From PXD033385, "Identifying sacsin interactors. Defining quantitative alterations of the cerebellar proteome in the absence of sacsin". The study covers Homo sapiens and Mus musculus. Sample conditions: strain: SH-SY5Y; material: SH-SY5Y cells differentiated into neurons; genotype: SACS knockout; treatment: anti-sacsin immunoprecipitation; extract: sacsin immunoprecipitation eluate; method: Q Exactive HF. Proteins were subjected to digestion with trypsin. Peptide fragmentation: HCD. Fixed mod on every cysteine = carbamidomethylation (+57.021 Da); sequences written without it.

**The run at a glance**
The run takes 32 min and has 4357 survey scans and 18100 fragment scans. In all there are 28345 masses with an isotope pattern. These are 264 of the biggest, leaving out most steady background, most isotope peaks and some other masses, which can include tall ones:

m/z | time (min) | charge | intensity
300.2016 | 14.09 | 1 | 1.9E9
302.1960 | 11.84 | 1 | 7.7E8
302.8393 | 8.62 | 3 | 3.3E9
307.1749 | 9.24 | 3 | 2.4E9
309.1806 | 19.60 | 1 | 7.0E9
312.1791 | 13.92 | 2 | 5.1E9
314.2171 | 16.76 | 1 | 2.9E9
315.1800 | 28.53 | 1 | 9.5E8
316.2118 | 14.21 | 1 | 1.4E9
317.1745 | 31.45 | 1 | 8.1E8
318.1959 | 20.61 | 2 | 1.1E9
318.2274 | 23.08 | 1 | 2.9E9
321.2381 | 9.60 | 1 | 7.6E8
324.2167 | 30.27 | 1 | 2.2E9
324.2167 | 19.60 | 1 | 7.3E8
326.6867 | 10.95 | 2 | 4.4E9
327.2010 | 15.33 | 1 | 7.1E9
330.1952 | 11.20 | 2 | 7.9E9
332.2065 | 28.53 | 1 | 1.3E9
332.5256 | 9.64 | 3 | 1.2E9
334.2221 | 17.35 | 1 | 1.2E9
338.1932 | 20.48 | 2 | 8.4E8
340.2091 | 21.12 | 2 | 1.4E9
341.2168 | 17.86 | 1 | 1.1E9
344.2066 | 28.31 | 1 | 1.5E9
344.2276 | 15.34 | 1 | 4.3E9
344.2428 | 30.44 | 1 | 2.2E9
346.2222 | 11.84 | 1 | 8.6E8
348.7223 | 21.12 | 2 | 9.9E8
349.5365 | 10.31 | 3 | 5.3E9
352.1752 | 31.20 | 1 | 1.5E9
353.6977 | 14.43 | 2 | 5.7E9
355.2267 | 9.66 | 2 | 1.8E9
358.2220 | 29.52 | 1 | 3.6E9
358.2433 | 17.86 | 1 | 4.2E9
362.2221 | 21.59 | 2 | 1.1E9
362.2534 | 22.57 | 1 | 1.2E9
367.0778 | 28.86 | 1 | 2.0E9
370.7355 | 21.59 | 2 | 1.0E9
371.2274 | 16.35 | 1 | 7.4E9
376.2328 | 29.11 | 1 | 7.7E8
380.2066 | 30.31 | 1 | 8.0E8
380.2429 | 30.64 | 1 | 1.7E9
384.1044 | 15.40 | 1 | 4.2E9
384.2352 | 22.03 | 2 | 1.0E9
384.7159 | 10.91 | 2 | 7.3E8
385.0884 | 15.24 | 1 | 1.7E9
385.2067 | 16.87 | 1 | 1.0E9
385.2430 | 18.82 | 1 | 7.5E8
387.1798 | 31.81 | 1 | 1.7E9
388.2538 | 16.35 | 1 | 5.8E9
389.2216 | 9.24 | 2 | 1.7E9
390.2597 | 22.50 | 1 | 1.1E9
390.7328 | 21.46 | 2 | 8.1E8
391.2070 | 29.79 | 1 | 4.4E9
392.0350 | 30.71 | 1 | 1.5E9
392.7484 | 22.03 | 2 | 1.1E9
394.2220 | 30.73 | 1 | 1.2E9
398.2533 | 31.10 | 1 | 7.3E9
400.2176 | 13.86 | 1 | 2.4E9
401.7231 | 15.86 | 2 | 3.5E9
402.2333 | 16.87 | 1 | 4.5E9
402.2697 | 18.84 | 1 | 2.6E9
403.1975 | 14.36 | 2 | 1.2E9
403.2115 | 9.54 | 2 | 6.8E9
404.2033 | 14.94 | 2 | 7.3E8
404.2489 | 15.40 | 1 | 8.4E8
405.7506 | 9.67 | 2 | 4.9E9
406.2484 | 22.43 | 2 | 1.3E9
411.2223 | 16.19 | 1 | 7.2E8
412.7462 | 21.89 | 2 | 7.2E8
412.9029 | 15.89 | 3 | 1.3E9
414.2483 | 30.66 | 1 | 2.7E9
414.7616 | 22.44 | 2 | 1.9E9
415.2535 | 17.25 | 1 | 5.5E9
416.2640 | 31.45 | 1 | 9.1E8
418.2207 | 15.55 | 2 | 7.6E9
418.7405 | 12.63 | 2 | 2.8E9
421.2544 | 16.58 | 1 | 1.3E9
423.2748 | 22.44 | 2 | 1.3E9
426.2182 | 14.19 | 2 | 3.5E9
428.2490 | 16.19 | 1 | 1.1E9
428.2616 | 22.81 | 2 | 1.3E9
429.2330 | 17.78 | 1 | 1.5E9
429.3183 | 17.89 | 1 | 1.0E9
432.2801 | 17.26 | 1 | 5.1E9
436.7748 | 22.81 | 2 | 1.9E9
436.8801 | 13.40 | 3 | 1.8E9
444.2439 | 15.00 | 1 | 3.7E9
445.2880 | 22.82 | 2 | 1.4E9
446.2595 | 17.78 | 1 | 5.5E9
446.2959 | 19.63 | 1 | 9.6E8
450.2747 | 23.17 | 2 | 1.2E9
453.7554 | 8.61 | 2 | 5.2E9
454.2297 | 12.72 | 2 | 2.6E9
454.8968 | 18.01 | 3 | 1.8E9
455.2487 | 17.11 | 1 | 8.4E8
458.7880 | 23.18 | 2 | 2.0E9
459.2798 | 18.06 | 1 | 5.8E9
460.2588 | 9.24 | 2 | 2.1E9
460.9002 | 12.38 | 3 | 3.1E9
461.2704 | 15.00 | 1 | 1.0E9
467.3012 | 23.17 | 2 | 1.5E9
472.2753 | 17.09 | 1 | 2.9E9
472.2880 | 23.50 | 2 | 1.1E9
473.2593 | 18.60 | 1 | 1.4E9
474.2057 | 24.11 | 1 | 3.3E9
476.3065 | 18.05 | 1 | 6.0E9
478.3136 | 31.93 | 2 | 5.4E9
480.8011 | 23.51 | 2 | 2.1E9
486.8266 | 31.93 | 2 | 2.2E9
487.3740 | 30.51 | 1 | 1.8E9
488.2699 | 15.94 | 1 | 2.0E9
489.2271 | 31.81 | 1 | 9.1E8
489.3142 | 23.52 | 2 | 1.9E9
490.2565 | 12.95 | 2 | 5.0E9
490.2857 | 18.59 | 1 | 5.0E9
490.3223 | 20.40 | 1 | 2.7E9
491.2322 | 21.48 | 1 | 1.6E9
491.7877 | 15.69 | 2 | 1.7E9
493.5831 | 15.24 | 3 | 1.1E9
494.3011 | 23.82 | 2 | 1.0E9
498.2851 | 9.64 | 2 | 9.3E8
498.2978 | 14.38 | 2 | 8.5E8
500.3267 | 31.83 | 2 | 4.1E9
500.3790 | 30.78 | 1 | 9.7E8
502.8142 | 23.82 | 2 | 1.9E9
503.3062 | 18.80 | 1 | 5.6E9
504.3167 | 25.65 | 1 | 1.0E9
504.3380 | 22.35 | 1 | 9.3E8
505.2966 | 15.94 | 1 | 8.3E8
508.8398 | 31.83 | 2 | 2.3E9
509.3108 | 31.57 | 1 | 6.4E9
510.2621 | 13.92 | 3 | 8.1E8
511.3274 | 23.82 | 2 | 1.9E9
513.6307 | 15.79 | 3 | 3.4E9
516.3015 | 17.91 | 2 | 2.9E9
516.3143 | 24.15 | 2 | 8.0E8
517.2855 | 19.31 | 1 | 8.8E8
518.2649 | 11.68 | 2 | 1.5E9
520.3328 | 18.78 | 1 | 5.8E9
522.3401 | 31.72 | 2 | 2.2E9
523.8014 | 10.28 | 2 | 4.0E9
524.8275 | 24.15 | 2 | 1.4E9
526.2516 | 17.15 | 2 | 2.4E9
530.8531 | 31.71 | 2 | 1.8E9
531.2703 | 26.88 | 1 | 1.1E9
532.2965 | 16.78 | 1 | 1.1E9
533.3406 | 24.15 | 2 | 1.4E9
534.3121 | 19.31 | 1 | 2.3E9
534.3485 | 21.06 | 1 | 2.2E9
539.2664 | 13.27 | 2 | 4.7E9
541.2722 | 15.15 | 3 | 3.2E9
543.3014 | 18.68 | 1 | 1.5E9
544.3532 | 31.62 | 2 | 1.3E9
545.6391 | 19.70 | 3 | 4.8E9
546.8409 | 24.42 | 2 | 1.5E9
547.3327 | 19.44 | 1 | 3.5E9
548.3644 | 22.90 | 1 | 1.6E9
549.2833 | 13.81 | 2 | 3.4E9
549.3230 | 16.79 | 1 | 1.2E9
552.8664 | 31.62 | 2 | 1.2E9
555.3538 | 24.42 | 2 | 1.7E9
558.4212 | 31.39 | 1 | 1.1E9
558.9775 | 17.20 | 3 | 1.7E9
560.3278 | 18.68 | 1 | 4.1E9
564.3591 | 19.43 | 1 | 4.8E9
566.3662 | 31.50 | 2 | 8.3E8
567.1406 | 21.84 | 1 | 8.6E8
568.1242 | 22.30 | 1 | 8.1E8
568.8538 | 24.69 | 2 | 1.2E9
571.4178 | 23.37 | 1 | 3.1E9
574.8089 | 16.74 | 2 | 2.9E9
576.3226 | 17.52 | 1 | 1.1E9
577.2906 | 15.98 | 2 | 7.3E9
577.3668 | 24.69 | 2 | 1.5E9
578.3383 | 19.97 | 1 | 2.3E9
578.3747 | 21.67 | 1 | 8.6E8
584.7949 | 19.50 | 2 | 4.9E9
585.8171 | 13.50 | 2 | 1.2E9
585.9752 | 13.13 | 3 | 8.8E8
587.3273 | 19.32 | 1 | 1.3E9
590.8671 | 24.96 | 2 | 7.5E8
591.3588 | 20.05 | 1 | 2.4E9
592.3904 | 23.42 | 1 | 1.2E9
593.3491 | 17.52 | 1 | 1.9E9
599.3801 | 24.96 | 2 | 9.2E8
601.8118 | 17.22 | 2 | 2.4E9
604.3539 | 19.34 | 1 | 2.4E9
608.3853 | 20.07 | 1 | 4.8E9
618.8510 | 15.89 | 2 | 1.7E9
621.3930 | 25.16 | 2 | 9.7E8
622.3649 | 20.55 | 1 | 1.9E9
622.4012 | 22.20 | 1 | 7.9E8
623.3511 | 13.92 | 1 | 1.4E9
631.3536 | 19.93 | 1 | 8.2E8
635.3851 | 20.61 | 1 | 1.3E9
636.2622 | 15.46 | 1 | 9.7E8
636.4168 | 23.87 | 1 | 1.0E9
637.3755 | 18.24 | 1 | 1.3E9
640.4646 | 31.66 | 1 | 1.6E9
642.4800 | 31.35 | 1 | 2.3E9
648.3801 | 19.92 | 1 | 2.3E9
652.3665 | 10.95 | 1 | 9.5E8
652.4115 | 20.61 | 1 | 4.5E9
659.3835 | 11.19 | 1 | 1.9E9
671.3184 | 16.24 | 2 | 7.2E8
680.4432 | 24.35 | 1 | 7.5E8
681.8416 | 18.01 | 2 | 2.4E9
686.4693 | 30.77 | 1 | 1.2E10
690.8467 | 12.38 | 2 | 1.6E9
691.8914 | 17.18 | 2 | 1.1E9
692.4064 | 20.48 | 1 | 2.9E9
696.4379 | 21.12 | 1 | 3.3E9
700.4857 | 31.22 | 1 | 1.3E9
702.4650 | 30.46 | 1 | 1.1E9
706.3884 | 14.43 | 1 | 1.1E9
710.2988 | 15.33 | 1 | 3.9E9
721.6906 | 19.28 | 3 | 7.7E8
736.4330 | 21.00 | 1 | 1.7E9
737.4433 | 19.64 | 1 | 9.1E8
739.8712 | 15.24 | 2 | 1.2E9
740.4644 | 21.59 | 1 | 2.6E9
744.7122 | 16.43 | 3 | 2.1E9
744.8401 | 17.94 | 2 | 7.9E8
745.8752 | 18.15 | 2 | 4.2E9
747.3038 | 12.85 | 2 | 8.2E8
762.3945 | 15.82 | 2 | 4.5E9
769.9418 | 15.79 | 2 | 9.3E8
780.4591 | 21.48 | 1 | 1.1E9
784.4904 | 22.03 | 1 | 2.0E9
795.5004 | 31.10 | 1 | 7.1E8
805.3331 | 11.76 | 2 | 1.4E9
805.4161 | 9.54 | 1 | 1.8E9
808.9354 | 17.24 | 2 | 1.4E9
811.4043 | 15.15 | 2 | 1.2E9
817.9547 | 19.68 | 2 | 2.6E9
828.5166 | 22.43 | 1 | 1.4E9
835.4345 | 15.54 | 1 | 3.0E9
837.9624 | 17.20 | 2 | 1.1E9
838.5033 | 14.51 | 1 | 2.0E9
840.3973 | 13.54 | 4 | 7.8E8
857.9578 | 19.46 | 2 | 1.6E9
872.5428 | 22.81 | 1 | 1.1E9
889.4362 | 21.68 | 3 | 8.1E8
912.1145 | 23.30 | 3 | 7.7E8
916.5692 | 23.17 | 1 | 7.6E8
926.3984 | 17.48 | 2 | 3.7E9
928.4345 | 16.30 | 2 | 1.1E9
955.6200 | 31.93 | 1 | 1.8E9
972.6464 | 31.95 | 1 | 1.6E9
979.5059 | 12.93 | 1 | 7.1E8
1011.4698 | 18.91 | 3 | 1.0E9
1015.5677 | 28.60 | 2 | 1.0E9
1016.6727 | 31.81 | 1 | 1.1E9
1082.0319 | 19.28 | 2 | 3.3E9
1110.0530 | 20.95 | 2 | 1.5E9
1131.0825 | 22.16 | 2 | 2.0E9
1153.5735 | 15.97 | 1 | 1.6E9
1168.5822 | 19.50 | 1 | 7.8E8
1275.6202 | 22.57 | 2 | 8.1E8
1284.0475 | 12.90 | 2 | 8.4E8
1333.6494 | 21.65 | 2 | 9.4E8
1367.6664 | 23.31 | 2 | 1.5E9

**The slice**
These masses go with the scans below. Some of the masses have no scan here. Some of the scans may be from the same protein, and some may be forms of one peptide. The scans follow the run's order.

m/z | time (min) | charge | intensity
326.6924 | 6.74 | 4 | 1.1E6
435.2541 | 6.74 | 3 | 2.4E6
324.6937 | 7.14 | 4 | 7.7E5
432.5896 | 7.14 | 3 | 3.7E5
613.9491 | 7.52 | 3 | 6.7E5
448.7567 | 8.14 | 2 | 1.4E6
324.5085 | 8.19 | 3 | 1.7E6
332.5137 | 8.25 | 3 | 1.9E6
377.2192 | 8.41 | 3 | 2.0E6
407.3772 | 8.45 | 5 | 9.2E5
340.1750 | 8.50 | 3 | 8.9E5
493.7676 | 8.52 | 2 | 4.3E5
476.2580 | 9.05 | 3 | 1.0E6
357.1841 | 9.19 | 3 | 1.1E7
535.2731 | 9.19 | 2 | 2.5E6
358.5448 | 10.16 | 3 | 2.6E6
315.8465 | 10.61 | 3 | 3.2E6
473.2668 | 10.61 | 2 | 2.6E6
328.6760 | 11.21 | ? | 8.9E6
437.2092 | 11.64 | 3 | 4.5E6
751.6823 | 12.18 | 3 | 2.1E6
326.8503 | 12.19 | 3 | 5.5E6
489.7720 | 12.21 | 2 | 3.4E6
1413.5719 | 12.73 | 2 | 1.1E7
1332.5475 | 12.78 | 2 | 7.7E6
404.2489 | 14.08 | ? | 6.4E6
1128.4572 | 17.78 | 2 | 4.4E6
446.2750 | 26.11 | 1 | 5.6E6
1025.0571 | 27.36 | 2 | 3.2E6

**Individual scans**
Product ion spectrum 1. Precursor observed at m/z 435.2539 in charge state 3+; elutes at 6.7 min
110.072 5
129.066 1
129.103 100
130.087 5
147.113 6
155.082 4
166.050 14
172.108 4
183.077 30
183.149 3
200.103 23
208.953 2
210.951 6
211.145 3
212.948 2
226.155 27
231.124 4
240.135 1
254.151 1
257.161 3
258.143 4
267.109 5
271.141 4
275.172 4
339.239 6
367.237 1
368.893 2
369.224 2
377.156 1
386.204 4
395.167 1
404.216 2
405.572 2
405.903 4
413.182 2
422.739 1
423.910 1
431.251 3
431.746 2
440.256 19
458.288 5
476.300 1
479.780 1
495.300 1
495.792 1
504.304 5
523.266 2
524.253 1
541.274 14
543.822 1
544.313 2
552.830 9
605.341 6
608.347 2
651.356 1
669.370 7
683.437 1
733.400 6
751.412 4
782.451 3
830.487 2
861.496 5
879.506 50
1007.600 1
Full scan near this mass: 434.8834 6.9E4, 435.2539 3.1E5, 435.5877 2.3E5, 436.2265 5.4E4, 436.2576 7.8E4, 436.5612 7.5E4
Candidate sequences:
  AQPKPLKHEQK (prob. 99%)
Annotated peaks:
  110.072 imm H
  129.103 y1-H2O
  130.087 y1-NH3
  147.113 y1
  172.108 a2
  183.077 b2-NH3
  183.149 int PL-CO
  200.103 b2
  211.145 int PL
  226.155 int PK
  257.161 y2-H2O
  258.143 y2-NH3
  267.109 int HE
  271.141 y4²⁺
  275.172 y2
  339.239 int KPL
  368.893 y9³⁺
  369.224 y9³⁺ isotope
  377.156 int HEQ-H2O
  386.204 y3-H2O
  395.167 int HEQ
  404.216 y3
  431.251 y7-H2O²⁺
  431.746 y7-NH3²⁺
  440.256 y7²⁺
  476.300 int PLKH
  495.300 y8-H2O²⁺
  495.792 y8-NH3²⁺
  504.304 y8²⁺
  523.266 y4-H2O
  541.274 y4
  543.822 y9-H2O²⁺
  544.313 y9-NH3²⁺
  552.830 y9²⁺
  605.341 int PLKHE
  608.347 y10-NH3²⁺
  651.356 y5-H2O
  669.370 y5
  733.400 int PLKHEQ
  782.451 y6
  861.496 y7-H2O
  879.506 y7
  1007.600 y8

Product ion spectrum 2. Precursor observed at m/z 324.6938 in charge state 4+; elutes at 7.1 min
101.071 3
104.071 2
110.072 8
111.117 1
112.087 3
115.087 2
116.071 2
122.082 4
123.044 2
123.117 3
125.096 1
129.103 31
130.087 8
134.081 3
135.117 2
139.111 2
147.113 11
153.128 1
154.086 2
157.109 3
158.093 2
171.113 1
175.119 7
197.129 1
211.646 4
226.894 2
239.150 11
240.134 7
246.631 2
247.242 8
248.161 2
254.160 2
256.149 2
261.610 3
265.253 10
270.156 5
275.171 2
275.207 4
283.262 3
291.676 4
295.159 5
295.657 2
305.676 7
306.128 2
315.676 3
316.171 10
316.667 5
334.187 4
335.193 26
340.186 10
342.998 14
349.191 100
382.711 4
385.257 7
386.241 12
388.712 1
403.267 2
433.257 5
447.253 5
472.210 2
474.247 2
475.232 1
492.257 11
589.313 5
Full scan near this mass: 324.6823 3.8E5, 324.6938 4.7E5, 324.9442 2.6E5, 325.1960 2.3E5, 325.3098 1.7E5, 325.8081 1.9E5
Candidate sequences:
  RRPEASPVQKK (prob. 99%)
Annotated peaks:
  101.071 imm Q
  112.087 imm R-NH3
  129.103 y1-H2O
  130.087 y1-NH3
  147.113 y1
  157.109 b2²⁺
  270.156 b4²⁺
  275.207 y2
  305.676 b5²⁺
  340.186 b6-H2O²⁺
  349.191 b6²⁺
  385.257 y3-H2O
  386.241 y3-NH3
  388.712 b7-H2O²⁺
  403.267 y3
  447.253 b8²⁺

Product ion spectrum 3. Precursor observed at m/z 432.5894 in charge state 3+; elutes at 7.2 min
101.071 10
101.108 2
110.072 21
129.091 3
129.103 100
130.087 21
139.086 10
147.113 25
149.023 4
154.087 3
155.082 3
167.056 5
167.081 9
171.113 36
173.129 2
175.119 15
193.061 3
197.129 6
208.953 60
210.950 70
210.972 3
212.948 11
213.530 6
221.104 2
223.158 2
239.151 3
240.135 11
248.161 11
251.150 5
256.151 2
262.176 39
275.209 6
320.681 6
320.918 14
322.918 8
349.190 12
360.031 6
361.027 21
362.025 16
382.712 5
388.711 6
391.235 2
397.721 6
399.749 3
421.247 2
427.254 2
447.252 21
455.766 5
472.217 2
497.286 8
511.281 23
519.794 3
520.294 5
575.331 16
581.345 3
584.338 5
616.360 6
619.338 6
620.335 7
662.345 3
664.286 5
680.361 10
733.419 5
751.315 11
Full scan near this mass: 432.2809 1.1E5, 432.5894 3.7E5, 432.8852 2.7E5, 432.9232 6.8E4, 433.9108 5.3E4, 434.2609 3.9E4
The same neutral mass as scan 2, in a different charge state and at about the same time. Shared peaks include scan 2's b6²⁺, b8²⁺, y1 and y2.
Candidate sequences:
  RRPEASPVQKK (prob. 95%)
Annotated peaks:
  101.071 imm Q
  101.108 imm K
  129.103 y1-H2O
  130.087 y1-NH3
  147.113 y1
  275.209 y2
  349.190 b6²⁺
  388.711 b7-H2O²⁺
  397.721 b7²⁺
  447.252 b8²⁺
  511.281 b9²⁺
  575.331 b10²⁺

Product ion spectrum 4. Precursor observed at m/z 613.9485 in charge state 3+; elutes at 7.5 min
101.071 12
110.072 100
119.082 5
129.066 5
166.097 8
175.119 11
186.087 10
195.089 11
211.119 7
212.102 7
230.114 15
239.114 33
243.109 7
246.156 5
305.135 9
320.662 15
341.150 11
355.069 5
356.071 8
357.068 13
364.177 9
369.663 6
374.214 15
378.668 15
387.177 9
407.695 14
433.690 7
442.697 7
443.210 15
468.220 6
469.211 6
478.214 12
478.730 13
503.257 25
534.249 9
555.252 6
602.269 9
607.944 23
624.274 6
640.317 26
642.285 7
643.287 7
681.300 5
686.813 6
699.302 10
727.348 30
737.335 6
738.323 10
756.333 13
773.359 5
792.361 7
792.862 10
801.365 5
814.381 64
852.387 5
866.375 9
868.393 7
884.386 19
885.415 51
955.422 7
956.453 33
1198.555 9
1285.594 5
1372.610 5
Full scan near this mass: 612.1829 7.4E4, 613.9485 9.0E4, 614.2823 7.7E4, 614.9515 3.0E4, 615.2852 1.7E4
Candidate sequences:
  HTQTSSGGQAASSHEQAR (prob. 99%)
Annotated peaks:
  101.071 imm Q
  110.072 imm H
  175.119 y1
  186.087 int GQ
  211.119 a2
  212.102 int TQ-H2O
  230.114 int TQ
  239.114 b2
  243.109 int GGQ
  246.156 y2
  320.662 y5²⁺
  341.150 b7-H2O²⁺
  364.177 y6²⁺
  369.663 b8-H2O²⁺
  374.214 y3
  378.668 b8²⁺
  407.695 y7²⁺
  433.690 b9-H2O²⁺
  442.697 b9²⁺
  443.210 y8²⁺
  468.220 b4
  469.211 b10-H2O²⁺
  478.214 b10²⁺
  478.730 y9²⁺
  503.257 y4
  534.249 y10-NH3²⁺
  555.252 b5
  607.944 precursor-H2O³⁺
  624.274 b6-H2O
  640.317 y5
  642.285 b6
  681.300 b7-H2O
  686.813 y14²⁺
  699.302 b7
  727.348 y6
  737.335 y15²⁺
  738.323 b8-H2O
  756.333 b8
  792.361 y16-H2O²⁺
  792.862 y16-H2O²⁺ isotope
  801.365 y16²⁺
  814.381 y7
  866.375 b9-H2O
  868.393 y8-NH3
  884.386 b9
  885.415 y8
  955.422 b10
  956.453 y9
  1198.555 y12
  1285.594 y13
  1372.610 y14

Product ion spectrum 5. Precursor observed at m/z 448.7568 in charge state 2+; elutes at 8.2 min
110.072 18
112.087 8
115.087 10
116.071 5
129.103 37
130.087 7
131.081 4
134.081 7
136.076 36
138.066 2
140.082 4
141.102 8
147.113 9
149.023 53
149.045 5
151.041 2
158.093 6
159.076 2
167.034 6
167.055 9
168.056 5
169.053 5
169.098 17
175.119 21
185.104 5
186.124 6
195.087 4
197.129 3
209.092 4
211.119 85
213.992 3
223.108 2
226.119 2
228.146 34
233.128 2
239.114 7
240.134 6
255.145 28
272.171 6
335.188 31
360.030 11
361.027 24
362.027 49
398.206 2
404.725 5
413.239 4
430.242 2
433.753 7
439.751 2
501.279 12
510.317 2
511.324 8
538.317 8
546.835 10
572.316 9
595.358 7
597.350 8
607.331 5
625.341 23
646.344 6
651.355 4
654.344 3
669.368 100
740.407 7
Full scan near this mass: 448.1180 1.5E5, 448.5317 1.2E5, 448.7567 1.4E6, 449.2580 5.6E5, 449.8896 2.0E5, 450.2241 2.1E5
Candidate sequences:
  ARPAAASPR (prob. 99%)
Annotated peaks:
  112.087 imm R-NH3
  131.081 int AS-CO
  141.102 int PA-CO
  158.093 y1-NH3
  159.076 int AS
  169.098 int PA
  175.119 y1
  211.119 b2-NH3
  228.146 b2
  240.134 int PAA
  255.145 y2-NH3
  272.171 y2
  335.188 y7²⁺
  398.206 int PAAAS
  404.725 y8-NH3²⁺
  413.239 y8²⁺
  430.242 y4
  439.751 precursor-H2O²⁺
  501.279 y5
  572.316 y6
  597.350 a7
  607.331 b7-H2O
  625.341 b7
  651.355 y7-H2O
  669.368 y7

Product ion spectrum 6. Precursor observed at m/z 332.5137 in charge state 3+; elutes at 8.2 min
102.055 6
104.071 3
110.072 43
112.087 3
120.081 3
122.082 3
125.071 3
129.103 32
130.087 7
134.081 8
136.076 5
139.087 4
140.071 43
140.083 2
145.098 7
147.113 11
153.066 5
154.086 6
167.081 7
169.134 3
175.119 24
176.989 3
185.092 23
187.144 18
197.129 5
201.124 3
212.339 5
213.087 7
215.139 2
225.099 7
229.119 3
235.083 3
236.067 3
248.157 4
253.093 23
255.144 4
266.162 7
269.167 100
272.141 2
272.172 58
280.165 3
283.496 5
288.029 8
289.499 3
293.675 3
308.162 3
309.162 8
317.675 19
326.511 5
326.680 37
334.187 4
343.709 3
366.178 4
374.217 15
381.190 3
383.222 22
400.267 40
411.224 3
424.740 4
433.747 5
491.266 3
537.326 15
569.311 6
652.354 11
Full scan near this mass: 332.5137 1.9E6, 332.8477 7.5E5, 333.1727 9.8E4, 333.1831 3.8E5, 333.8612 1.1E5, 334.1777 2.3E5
Candidate sequences:
  ETLDHKPR (prob. 99%)
Annotated peaks:
  102.055 a1
  110.072 imm H
  112.087 imm R-NH3
  175.119 y1
  187.144 int TL-CO
  197.129 int TL-H2O
  201.124 int LD-CO
  213.087 b2-H2O
  215.139 int TL
  225.099 int DH-CO
  229.119 int LD
  253.093 int DH
  255.144 y2-NH3
  266.162 int HK
  269.167 y4²⁺
  272.172 y2
  289.499 y7³⁺
  317.675 y5-H2O²⁺
  326.511 precursor-H2O³⁺
  326.680 y5²⁺
  366.178 int LDH
  374.217 y6-H2O²⁺
  381.190 int DHK
  383.222 y6²⁺
  400.267 y3
  424.740 y7-H2O²⁺
  433.747 y7²⁺
  537.326 y4
  652.354 y5

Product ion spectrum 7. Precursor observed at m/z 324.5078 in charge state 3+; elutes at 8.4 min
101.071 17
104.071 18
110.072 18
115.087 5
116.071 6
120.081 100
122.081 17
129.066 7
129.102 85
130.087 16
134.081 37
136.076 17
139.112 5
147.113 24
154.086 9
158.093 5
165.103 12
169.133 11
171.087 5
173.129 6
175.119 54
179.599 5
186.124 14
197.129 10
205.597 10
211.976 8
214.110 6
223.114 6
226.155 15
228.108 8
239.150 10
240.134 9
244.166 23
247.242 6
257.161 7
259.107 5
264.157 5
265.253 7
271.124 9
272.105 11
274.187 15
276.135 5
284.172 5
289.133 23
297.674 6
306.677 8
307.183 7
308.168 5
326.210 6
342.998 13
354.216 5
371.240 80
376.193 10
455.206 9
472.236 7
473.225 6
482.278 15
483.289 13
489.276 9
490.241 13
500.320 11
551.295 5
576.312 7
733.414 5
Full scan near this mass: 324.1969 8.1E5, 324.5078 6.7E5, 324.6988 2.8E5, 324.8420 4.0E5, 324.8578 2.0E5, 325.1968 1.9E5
Candidate sequences:
  KCPSQPVR (prob. 98%)
Annotated peaks:
  101.071 imm Q
  158.093 y1-NH3
  175.119 y1
  186.124 y3²⁺
  228.108 b4-H2O²⁺
  257.161 y2-NH3
  271.124 b2-H2O
  272.105 b2-NH3
  274.187 y2
  289.133 b2
  354.216 y3-NH3
  371.240 y3
  455.206 b4-H2O
  482.278 y4-NH3

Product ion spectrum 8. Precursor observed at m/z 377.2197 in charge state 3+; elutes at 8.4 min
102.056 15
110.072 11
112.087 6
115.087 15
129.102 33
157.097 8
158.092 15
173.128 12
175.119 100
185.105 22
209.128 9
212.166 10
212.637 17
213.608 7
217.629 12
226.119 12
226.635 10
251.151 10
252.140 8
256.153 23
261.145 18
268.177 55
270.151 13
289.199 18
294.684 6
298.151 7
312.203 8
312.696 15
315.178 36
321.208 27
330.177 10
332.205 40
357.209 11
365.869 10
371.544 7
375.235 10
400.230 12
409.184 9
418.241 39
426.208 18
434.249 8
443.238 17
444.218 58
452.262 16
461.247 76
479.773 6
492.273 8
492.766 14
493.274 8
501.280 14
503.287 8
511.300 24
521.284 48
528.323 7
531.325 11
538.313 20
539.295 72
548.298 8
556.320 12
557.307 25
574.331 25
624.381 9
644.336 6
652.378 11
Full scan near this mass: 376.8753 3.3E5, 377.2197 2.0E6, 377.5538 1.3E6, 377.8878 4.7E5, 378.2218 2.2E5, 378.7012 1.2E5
Candidate sequences:
  KRPSSLER[Deamidated]R (prob. 90%)
Annotated peaks:
  102.056 imm E
  112.087 imm R-NH3
  158.092 y1-NH3
  175.119 y1
  226.635 b4-NH3²⁺
  268.177 b2-NH3
  270.151 b5-NH3²⁺
  315.178 y2-NH3
  332.205 y2
  371.544 precursor-NH3³⁺
  443.238 y3-H2O
  444.218 y3-NH3
  452.262 b4-NH3
  461.247 y3
  492.273 y8-H2O²⁺
  492.766 y8-NH3²⁺
  501.280 y8²⁺
  528.323 a5
  538.313 b5-H2O
  539.295 b5-NH3
  556.320 b5
  557.307 y4-NH3
  574.331 y4
  644.336 y5-NH3
  652.378 b6-NH3

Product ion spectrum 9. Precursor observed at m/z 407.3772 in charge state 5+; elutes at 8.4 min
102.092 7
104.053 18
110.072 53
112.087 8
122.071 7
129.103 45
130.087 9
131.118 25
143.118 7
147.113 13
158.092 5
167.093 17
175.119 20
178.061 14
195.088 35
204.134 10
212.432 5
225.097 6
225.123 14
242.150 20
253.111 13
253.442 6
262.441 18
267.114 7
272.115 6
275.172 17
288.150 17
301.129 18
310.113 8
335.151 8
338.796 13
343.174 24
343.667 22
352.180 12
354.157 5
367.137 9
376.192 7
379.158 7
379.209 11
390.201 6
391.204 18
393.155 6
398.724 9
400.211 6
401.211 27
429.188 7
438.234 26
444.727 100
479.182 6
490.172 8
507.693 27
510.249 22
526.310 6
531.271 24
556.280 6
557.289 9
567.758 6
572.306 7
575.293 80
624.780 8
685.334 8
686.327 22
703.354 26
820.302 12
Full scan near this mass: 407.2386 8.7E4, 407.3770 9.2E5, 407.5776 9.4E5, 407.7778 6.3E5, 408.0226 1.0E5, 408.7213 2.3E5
Candidate sequences:
  GHDGGHSHGGDMSNRPVCR (prob. 99%)
Annotated peaks:
  104.053 imm M
  110.072 imm H
  112.087 imm R-NH3
  158.092 y1-NH3
  167.093 a2
  175.119 y1
  195.088 b2
  225.097 int HS
  262.441 b8³⁺
  310.113 b3
  335.151 y2
  338.796 b11³⁺
  367.137 b4
  393.155 b8²⁺
  401.211 y6²⁺
  444.727 y7²⁺
  507.693 b11²⁺
  510.249 y8²⁺
  531.271 y4
  567.758 y9²⁺
  624.780 y11²⁺

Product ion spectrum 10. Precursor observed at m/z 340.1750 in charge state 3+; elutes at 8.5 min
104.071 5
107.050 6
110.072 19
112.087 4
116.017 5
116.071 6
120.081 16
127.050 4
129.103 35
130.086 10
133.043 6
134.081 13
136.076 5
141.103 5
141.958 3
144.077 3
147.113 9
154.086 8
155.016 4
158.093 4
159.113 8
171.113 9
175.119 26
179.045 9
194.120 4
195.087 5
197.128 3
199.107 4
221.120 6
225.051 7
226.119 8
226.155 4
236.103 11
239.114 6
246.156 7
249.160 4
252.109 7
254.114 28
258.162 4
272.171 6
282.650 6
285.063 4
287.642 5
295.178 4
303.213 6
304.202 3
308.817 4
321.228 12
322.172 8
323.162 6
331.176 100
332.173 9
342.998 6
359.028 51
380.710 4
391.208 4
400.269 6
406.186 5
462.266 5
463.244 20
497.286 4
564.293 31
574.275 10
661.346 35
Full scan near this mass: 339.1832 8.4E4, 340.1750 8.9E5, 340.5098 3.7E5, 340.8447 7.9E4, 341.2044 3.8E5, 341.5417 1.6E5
Candidate sequences:
  NGSVPTCKR (prob. 99%)
Annotated peaks:
  112.087 imm R-NH3
  133.043 imm C(cam)
  144.077 a2
  158.093 y1-NH3
  175.119 y1
  282.650 y4²⁺
  303.213 y2
  322.172 y5-H2O²⁺
  331.176 y5²⁺
  380.710 y6²⁺
  463.244 y3
  564.293 y4
  661.346 y5

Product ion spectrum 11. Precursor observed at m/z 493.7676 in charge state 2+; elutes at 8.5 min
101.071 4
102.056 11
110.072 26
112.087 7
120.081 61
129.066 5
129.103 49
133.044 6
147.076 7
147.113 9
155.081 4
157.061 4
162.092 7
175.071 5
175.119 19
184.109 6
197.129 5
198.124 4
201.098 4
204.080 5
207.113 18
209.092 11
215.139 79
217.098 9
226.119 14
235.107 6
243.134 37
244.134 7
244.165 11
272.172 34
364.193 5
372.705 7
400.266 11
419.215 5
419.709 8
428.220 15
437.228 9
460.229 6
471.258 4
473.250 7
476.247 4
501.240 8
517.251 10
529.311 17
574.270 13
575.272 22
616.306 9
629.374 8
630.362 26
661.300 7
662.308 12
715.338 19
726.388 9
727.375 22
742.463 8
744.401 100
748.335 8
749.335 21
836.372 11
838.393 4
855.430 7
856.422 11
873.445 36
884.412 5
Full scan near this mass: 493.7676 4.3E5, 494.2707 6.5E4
Candidate sequences:
  LENTERPK (prob. 99%)
Annotated peaks:
  102.056 imm E
  112.087 imm R-NH3
  129.103 y1-H2O
  147.113 y1
  215.139 a2
  243.134 b2
  244.165 y2
  364.193 y6-NH3²⁺
  372.705 y6²⁺
  400.266 y3
  428.220 y7-H2O²⁺
  437.228 y7²⁺
  501.240 int NTER
  529.311 y4
  630.362 y5
  726.388 y6-H2O
  727.375 y6-NH3
  744.401 y6
  855.430 y7-H2O
  856.422 y7-NH3
  873.445 y7

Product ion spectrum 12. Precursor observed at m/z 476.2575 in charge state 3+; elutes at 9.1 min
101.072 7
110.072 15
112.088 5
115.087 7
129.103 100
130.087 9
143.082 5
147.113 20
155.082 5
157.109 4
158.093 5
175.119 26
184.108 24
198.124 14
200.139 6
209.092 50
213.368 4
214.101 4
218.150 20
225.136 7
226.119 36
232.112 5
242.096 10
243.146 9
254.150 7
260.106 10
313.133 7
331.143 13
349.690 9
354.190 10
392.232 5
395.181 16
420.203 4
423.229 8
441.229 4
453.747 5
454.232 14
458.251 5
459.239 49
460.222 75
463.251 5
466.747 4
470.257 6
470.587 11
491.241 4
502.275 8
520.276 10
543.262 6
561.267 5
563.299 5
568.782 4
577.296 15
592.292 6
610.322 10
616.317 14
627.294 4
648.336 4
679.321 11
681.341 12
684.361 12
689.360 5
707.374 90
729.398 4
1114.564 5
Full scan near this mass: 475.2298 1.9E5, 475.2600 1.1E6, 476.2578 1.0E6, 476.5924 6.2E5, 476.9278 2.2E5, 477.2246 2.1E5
Candidate sequences:
  RRPSSNLNNNVR (prob. 99%)
Annotated peaks:
  112.088 imm R-NH3
  157.109 b2²⁺
  158.093 y1-NH3
  175.119 y1
  349.690 b6²⁺
  463.251 b8²⁺
  470.257 precursor-H2O³⁺
  470.587 precursor-NH3³⁺
  502.275 y4
  520.276 b9²⁺
  568.782 b10-NH3²⁺
  577.296 b10²⁺
  616.317 y5
  681.341 b6-NH3
  729.398 y6
  1114.564 y10

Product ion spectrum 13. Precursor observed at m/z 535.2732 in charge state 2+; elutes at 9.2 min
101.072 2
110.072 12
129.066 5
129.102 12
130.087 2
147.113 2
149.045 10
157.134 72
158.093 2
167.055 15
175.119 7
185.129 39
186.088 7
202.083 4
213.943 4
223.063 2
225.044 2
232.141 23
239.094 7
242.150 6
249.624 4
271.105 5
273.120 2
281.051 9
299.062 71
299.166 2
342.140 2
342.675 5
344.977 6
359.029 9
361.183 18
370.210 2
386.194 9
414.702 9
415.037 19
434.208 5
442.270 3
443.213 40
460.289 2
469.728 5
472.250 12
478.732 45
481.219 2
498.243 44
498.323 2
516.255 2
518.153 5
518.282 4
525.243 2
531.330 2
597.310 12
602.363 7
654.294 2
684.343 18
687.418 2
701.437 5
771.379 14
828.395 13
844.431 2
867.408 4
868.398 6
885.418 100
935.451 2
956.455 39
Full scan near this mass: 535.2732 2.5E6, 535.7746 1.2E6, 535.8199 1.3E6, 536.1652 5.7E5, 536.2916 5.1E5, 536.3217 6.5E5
Candidate sequences:
  LAGGSSVHEGR (prob. 99%)
Annotated peaks:
  101.072 int AG-CO
  110.072 imm H
  129.066 int AG
  157.134 a2
  158.093 y1-NH3
  175.119 y1
  185.129 b2
  186.088 int AGG
  202.083 int GGS
  232.141 y2
  242.150 b3
  273.120 int AGGS
  342.675 y6²⁺
  361.183 y3
  386.194 y7²⁺
  414.702 y8²⁺
  434.208 y9-H2O²⁺
  443.213 y9²⁺
  469.728 y10-H2O²⁺
  478.732 y10²⁺
  481.219 y4-NH3
  498.243 y4
  597.310 y5
  684.343 y6
  771.379 y7
  828.395 y8
  867.408 y9-H2O
  868.398 y9-NH3
  885.418 y9
  956.455 y10

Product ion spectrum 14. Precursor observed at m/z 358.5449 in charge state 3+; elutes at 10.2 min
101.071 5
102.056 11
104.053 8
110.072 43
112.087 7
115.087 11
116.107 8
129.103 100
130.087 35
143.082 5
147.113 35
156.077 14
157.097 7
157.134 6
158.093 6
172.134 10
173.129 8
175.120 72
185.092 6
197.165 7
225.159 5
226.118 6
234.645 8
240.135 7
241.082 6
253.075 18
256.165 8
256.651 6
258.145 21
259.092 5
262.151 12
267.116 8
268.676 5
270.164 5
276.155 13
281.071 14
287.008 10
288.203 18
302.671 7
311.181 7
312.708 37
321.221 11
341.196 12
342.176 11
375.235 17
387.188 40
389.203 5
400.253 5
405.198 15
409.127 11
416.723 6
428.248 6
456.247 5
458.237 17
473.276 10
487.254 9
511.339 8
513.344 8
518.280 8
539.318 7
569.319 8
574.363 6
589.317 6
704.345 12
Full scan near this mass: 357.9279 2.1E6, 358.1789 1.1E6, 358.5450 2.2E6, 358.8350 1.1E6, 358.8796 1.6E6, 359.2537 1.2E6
Candidate sequences:
  KLKDAIEEK (prob. 99%)
Annotated peaks:
  102.056 imm E
  129.103 y1-H2O
  130.087 y1-NH3
  147.113 y1
  225.159 b2-NH3
  234.645 b4-NH3²⁺
  258.145 y2-H2O
  270.164 b5-NH3²⁺
  276.155 y2
  387.188 y3-H2O
  405.198 y3
  416.723 y7²⁺
  428.248 int LKDA
  518.280 y4
  539.318 b5-NH3
  589.317 y5
  704.345 y6

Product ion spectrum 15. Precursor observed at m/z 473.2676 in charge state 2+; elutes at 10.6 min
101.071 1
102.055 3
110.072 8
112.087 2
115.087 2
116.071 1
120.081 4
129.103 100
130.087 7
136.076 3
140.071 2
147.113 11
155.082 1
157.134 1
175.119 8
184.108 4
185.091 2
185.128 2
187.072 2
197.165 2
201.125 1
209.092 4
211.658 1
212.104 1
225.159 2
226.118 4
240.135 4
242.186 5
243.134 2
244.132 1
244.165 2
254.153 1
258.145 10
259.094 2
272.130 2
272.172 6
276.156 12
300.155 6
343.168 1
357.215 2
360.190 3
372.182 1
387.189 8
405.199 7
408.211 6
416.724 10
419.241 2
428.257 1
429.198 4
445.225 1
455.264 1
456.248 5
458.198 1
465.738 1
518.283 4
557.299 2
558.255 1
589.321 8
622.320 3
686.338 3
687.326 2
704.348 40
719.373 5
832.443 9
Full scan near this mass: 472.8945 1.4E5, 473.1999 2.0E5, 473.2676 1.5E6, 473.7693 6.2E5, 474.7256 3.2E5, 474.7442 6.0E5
Against scan 14, this peptide measures about 128.09 Da lighter. The peaks in common include scan 14's y1, y2, y3, y4, y5, y6 and y7²⁺.
Candidate sequences:
  LKDAIEEK (prob. 99%)
Annotated peaks:
  102.055 imm E
  129.103 y1-H2O
  130.087 y1-NH3
  147.113 y1
  157.134 int AI-CO
  185.128 int AI
  187.072 int DA
  225.159 b2-NH3
  242.186 b2
  243.134 int IE
  244.132 int KD
  258.145 y2-H2O
  259.094 int EE
  276.156 y2
  300.155 int DAI
  357.215 b3
  387.189 y3-H2O
  405.199 y3
  408.211 y7-NH3²⁺
  416.724 y7²⁺
  429.198 int DAIE
  518.283 y4
  589.321 y5
  686.338 y6-H2O
  687.326 y6-NH3
  704.348 y6
  832.443 y7

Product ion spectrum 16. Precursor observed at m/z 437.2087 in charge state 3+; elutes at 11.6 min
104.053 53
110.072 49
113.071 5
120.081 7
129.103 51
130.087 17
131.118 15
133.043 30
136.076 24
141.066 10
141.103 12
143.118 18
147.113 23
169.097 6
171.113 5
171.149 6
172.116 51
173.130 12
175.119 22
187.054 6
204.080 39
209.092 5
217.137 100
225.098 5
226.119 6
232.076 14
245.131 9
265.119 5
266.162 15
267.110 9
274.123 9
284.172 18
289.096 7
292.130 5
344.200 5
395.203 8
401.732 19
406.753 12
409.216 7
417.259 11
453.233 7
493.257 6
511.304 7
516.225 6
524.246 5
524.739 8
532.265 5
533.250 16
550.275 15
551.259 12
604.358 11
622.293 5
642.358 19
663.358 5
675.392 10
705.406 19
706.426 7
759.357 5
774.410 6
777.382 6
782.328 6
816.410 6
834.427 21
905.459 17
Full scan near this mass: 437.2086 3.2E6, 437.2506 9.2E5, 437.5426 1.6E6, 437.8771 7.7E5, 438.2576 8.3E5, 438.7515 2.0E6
Candidate sequences:
  MLCAGNLHEHK (prob. 99%)
Annotated peaks:
  104.053 imm M
  110.072 imm H
  129.103 y1-H2O
  130.087 y1-NH3
  133.043 imm C(cam)
  147.113 y1
  217.137 a2
  245.131 b2
  266.162 y2-H2O
  284.172 y2
  289.096 int CAG
  395.203 y3-H2O
  453.233 y8²⁺
  524.246 y9-H2O²⁺
  524.739 y9-NH3²⁺
  532.265 y4-H2O
  533.250 y9²⁺
  550.275 y4
  663.358 y5
  816.410 y7-H2O
  834.427 y7
  905.459 y8

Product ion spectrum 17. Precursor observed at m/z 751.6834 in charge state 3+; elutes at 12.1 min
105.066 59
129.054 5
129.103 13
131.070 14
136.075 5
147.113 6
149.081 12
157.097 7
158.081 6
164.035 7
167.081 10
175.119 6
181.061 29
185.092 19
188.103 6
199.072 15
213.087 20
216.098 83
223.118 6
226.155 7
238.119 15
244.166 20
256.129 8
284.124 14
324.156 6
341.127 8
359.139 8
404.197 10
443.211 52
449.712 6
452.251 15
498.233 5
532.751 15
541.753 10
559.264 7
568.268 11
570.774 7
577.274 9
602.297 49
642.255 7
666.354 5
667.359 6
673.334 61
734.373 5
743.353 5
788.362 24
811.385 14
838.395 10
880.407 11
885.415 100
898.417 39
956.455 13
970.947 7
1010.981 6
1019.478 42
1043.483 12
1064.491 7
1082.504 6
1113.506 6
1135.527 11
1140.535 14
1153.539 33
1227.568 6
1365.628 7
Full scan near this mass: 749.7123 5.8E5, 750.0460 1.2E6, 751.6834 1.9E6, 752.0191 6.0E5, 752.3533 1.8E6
Candidate sequences:
  SQPPEKTEESPSAPDAPTCPK (prob. 99%)
Annotated peaks:
  129.103 y1-H2O
  147.113 y1
  157.097 int SP-CO
  167.081 int SP-H2O
  185.092 int SP
  188.103 a2
  199.072 b2-NH3
  213.087 int PD
  216.098 b2
  226.155 y2-H2O
  238.119 int PSA-H2O
  244.166 y2
  256.129 int PSA
  284.124 int APD
  324.156 int PPE
  341.127 int PTC-H2O
  359.139 int PTC
  404.197 y3
  443.211 y8²⁺
  452.251 int PPEK
  570.774 y11²⁺
  602.297 y5
  642.255 int PDAPTC
  673.334 y6
  788.362 y7
  880.407 b8-NH3
  885.415 y8
  956.455 y9
  970.947 y18²⁺
  1019.478 y19²⁺
  1043.483 y10
  1113.506 b10
  1140.535 y11
  1227.568 y12

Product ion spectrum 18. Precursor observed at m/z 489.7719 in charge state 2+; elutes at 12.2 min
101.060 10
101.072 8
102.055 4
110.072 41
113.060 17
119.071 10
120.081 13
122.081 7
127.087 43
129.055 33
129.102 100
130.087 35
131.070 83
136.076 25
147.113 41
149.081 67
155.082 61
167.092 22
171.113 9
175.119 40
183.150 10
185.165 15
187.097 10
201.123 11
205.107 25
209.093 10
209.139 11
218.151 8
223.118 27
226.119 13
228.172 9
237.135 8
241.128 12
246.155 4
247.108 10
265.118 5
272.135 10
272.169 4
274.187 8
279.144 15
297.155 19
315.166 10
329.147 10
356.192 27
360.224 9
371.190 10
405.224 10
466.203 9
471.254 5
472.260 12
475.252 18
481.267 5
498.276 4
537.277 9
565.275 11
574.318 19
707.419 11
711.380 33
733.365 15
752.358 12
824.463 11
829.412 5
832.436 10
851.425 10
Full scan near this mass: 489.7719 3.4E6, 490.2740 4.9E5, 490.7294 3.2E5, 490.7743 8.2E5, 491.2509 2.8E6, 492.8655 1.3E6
Candidate sequences:
  GPIHVDNVK (prob. 99%)
Annotated peaks:
  110.072 imm H
  127.087 a2
  129.102 y1-H2O
  130.087 y1-NH3
  147.113 y1
  155.082 b2
  228.172 y2-H2O
  329.147 int VDN
  356.192 y6²⁺
  360.224 y3
  405.224 b4
  466.203 int HVDN
  475.252 y4
  574.318 y5
  711.380 y6
  733.365 b7
  824.463 y7
  832.436 b8

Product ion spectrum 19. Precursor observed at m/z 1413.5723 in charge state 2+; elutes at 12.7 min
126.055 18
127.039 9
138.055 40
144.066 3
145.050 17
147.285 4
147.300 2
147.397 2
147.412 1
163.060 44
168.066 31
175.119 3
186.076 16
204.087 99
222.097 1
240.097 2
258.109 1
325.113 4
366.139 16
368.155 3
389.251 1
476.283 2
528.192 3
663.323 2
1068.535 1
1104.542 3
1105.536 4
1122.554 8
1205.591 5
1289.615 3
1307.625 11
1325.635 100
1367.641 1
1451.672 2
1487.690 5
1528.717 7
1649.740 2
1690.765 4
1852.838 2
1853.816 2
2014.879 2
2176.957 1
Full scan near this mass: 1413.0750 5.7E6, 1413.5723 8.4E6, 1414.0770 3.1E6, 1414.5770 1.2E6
Candidate sequences:
  EQQFN[Glycan:HexNAc2Hex8]STIR picked at isotope +1 (prob. 90%)
Annotated peaks:
  138.055 HexNAc fragment oxonium
  144.066 HexNAc fragment oxonium
  168.066 HexNAc-2H2O oxonium
  175.119 y1
  186.076 HexNAc-H2O oxonium
  204.087 HexNAc oxonium
  240.097 b2-H2O
  258.109 b2
  366.139 HexHexNAc oxonium
  368.155 b3-H2O
  389.251 y3
  476.283 y4
  528.192 Hex2HexNAc oxonium
  663.323 Y1²⁺
  1122.554 Y0
  1325.635 Y1
  1528.717 Y2
  1690.765 Y3
  1852.838 Y4
  2014.879 Y5

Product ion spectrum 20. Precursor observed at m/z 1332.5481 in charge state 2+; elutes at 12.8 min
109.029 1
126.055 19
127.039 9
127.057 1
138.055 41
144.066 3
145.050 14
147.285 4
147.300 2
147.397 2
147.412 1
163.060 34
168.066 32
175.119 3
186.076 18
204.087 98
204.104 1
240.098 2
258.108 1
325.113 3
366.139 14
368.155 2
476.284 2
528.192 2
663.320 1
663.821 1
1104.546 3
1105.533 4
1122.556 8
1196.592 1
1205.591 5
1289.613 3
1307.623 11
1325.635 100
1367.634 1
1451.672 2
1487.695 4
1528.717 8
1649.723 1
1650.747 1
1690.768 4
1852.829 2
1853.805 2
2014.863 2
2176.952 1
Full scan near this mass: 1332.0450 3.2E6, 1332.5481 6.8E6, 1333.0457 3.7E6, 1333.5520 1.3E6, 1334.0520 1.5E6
Candidate sequences:
  EQQFN[Glycan:HexNAc2Hex7]STIR picked at isotope +1 (prob. 90%)
Annotated peaks:
  138.055 HexNAc fragment oxonium
  144.066 HexNAc fragment oxonium
  168.066 HexNAc-2H2O oxonium
  175.119 y1
  186.076 HexNAc-H2O oxonium
  204.087 HexNAc oxonium
  240.098 b2-H2O
  258.108 b2
  366.139 HexHexNAc oxonium
  368.155 b3-H2O
  476.284 y4
  528.192 Hex2HexNAc oxonium
  663.320 Y1²⁺
  663.821 Y1²⁺ isotope
  1122.556 Y0
  1325.635 Y1
  1528.717 Y2
  1690.768 Y3
  1852.829 Y4
  2014.863 Y5

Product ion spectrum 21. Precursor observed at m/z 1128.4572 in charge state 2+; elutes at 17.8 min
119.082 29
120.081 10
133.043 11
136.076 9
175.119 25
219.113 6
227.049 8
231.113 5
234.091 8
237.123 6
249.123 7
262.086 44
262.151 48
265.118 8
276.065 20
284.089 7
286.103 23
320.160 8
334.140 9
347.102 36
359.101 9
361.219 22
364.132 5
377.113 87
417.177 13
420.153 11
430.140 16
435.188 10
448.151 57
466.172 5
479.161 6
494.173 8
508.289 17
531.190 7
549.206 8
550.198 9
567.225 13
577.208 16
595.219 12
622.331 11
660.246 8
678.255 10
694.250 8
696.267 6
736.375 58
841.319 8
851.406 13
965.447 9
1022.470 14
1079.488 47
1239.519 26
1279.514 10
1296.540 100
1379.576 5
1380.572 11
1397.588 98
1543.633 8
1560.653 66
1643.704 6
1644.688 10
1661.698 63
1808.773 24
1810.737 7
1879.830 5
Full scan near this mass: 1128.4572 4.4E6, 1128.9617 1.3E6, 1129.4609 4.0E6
Candidate sequences:
  TCDAFTYTGCGGNDNNFVSR (prob. 99%)
Annotated peaks:
  120.081 imm F
  133.043 imm C(cam)
  136.076 imm Y
  175.119 y1
  219.113 int AF
  231.113 int FT-H2O
  234.091 a2
  237.123 int TY-CO
  249.123 int FT
  262.086 b2
  262.151 y2
  265.118 int TY
  276.065 int CD
  320.160 int AFT
  334.140 int DAF
  347.102 int CDA
  359.101 b3-H2O
  361.219 y3
  377.113 b3
  420.153 a4
  430.140 b4-H2O
  435.188 int DAFT
  448.151 b4
  494.173 int CDAF
  508.289 y4
  567.225 a5
  577.208 b5-H2O
  595.219 b5
  622.331 y5
  678.255 b6-H2O
  696.267 b6
  736.375 y6
  841.319 b7-H2O
  851.406 y7
  965.447 y8
  1022.470 y9
  1079.488 y10
  1239.519 y11
  1279.514 y12-NH3
  1296.540 y12
  1379.576 y13-H2O
  1380.572 y13-NH3
  1397.588 y13
  1543.633 y14-NH3
  1560.653 y14
  1643.704 y15-H2O
  1644.688 y15-NH3
  1661.698 y15
  1808.773 y16

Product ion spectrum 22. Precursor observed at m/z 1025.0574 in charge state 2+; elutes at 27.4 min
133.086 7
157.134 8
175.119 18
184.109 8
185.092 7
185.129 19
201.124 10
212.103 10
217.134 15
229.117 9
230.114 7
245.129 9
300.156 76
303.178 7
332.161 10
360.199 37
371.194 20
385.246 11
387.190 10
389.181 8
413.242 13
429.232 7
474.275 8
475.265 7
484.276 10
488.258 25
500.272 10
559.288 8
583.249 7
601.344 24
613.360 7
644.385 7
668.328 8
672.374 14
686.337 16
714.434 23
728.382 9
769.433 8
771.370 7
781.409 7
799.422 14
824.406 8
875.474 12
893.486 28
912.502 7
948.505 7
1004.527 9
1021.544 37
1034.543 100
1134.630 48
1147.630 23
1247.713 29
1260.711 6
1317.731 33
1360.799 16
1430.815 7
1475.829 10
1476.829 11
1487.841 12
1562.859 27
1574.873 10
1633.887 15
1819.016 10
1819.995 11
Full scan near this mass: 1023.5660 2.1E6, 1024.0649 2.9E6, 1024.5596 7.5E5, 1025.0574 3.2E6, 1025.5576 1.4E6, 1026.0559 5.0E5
Candidate sequences:
  QTPFSGLGLIPIYWSNVR picked at isotope +1 (prob. 99%)
Annotated peaks:
  175.119 y1
  212.103 b2-H2O
  230.114 b2
  332.161 int PFS
  389.181 int PFSG
  475.265 y4
  559.288 int PFSGLG
  771.370 b8-NH3
  824.406 y6
  1034.543 y8
  1147.630 y9
  1260.711 y10
  1317.731 y11
  1430.815 y12
  1487.841 y13
  1574.873 y14

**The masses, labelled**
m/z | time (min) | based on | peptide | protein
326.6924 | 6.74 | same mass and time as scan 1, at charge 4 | AQPKPLKHEQK | NUFIP2
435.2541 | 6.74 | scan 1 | AQPKPLKHEQK | NUFIP2
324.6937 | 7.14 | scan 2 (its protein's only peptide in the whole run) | RRPEASPVQKK | MAP7D1 (rests on one peptide)
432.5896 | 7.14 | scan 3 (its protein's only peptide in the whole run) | RRPEASPVQKK | MAP7D1 (rests on one peptide)
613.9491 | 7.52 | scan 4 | HTQTSSGGQAASSHEQAR | FLG, a contaminant
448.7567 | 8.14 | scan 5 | ARPAAASPR | LEMD2
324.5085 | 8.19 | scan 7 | KCPSQPVR | PCOLCE
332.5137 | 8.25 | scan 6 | ETLDHKPR | STT3B
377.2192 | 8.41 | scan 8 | KRPSSLER[Deamidated]R | FLG, a contaminant
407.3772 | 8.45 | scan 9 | GHDGGHSHGGDMSNRPVCR | PPP1R10
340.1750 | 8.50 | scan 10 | NGSVPTCKR | MYO1B
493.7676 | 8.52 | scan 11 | LENTERPK | WDCP
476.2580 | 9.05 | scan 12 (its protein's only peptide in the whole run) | RRPSSNLNNNVR | GPATCH2 (rests on one peptide)
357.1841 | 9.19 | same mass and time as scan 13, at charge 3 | LAGGSSVHEGR | PRSS12
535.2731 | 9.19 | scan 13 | LAGGSSVHEGR | PRSS12
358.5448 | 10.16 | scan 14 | KLKDAIEEK | MYO1B
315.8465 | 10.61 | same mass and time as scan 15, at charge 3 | LKDAIEEK | MYO1B
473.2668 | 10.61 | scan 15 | LKDAIEEK | MYO1B
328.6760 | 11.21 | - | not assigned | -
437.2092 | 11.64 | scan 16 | MLCAGNLHEHK | PRSS12
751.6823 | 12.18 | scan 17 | SQPPEKTEESPSAPDAPTCPK | PCOLCE
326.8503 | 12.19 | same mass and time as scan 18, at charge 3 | GPIHVDNVK | PRSS12
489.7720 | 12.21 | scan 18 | GPIHVDNVK | PRSS12
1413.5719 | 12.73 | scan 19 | EQQFN[Glycan:HexNAc2Hex8]STIR picked at isotope +1 | -
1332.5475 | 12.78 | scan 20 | EQQFN[Glycan:HexNAc2Hex7]STIR picked at isotope +1 | -
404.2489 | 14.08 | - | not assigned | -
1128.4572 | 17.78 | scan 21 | TCDAFTYTGCGGNDNNFVSR | TFPI2
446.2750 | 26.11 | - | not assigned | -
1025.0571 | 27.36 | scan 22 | QTPFSGLGLIPIYWSNVR picked at isotope +1 | PRSS12

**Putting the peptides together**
- Scans 4 and 8: 2 peptides of Filaggrin (FLG, P20930), a common contaminant. These scans cover residues 123-131 and 2630-2647 of its 4061 residues.
- Scans 7 and 17: 2 peptides of Procollagen C-endopeptidase enhancer 1 (PCOLCE, Q15113). These scans cover residues 300-320 and 436-443 of its 449 residues.
- Scans 10, 14 and 15: 3 peptides of Unconventional myosin-Ib (MYO1B, O43795). These scans cover residues 978-986 and 1117-1125 of its 1136 residues.
- Scans 13, 16, 18 and 22: 4 peptides of Neurotrypsin (PRSS12, P56730). These scans cover residues 221-238, 282-292, 560-568 and 806-816 of its 875 residues.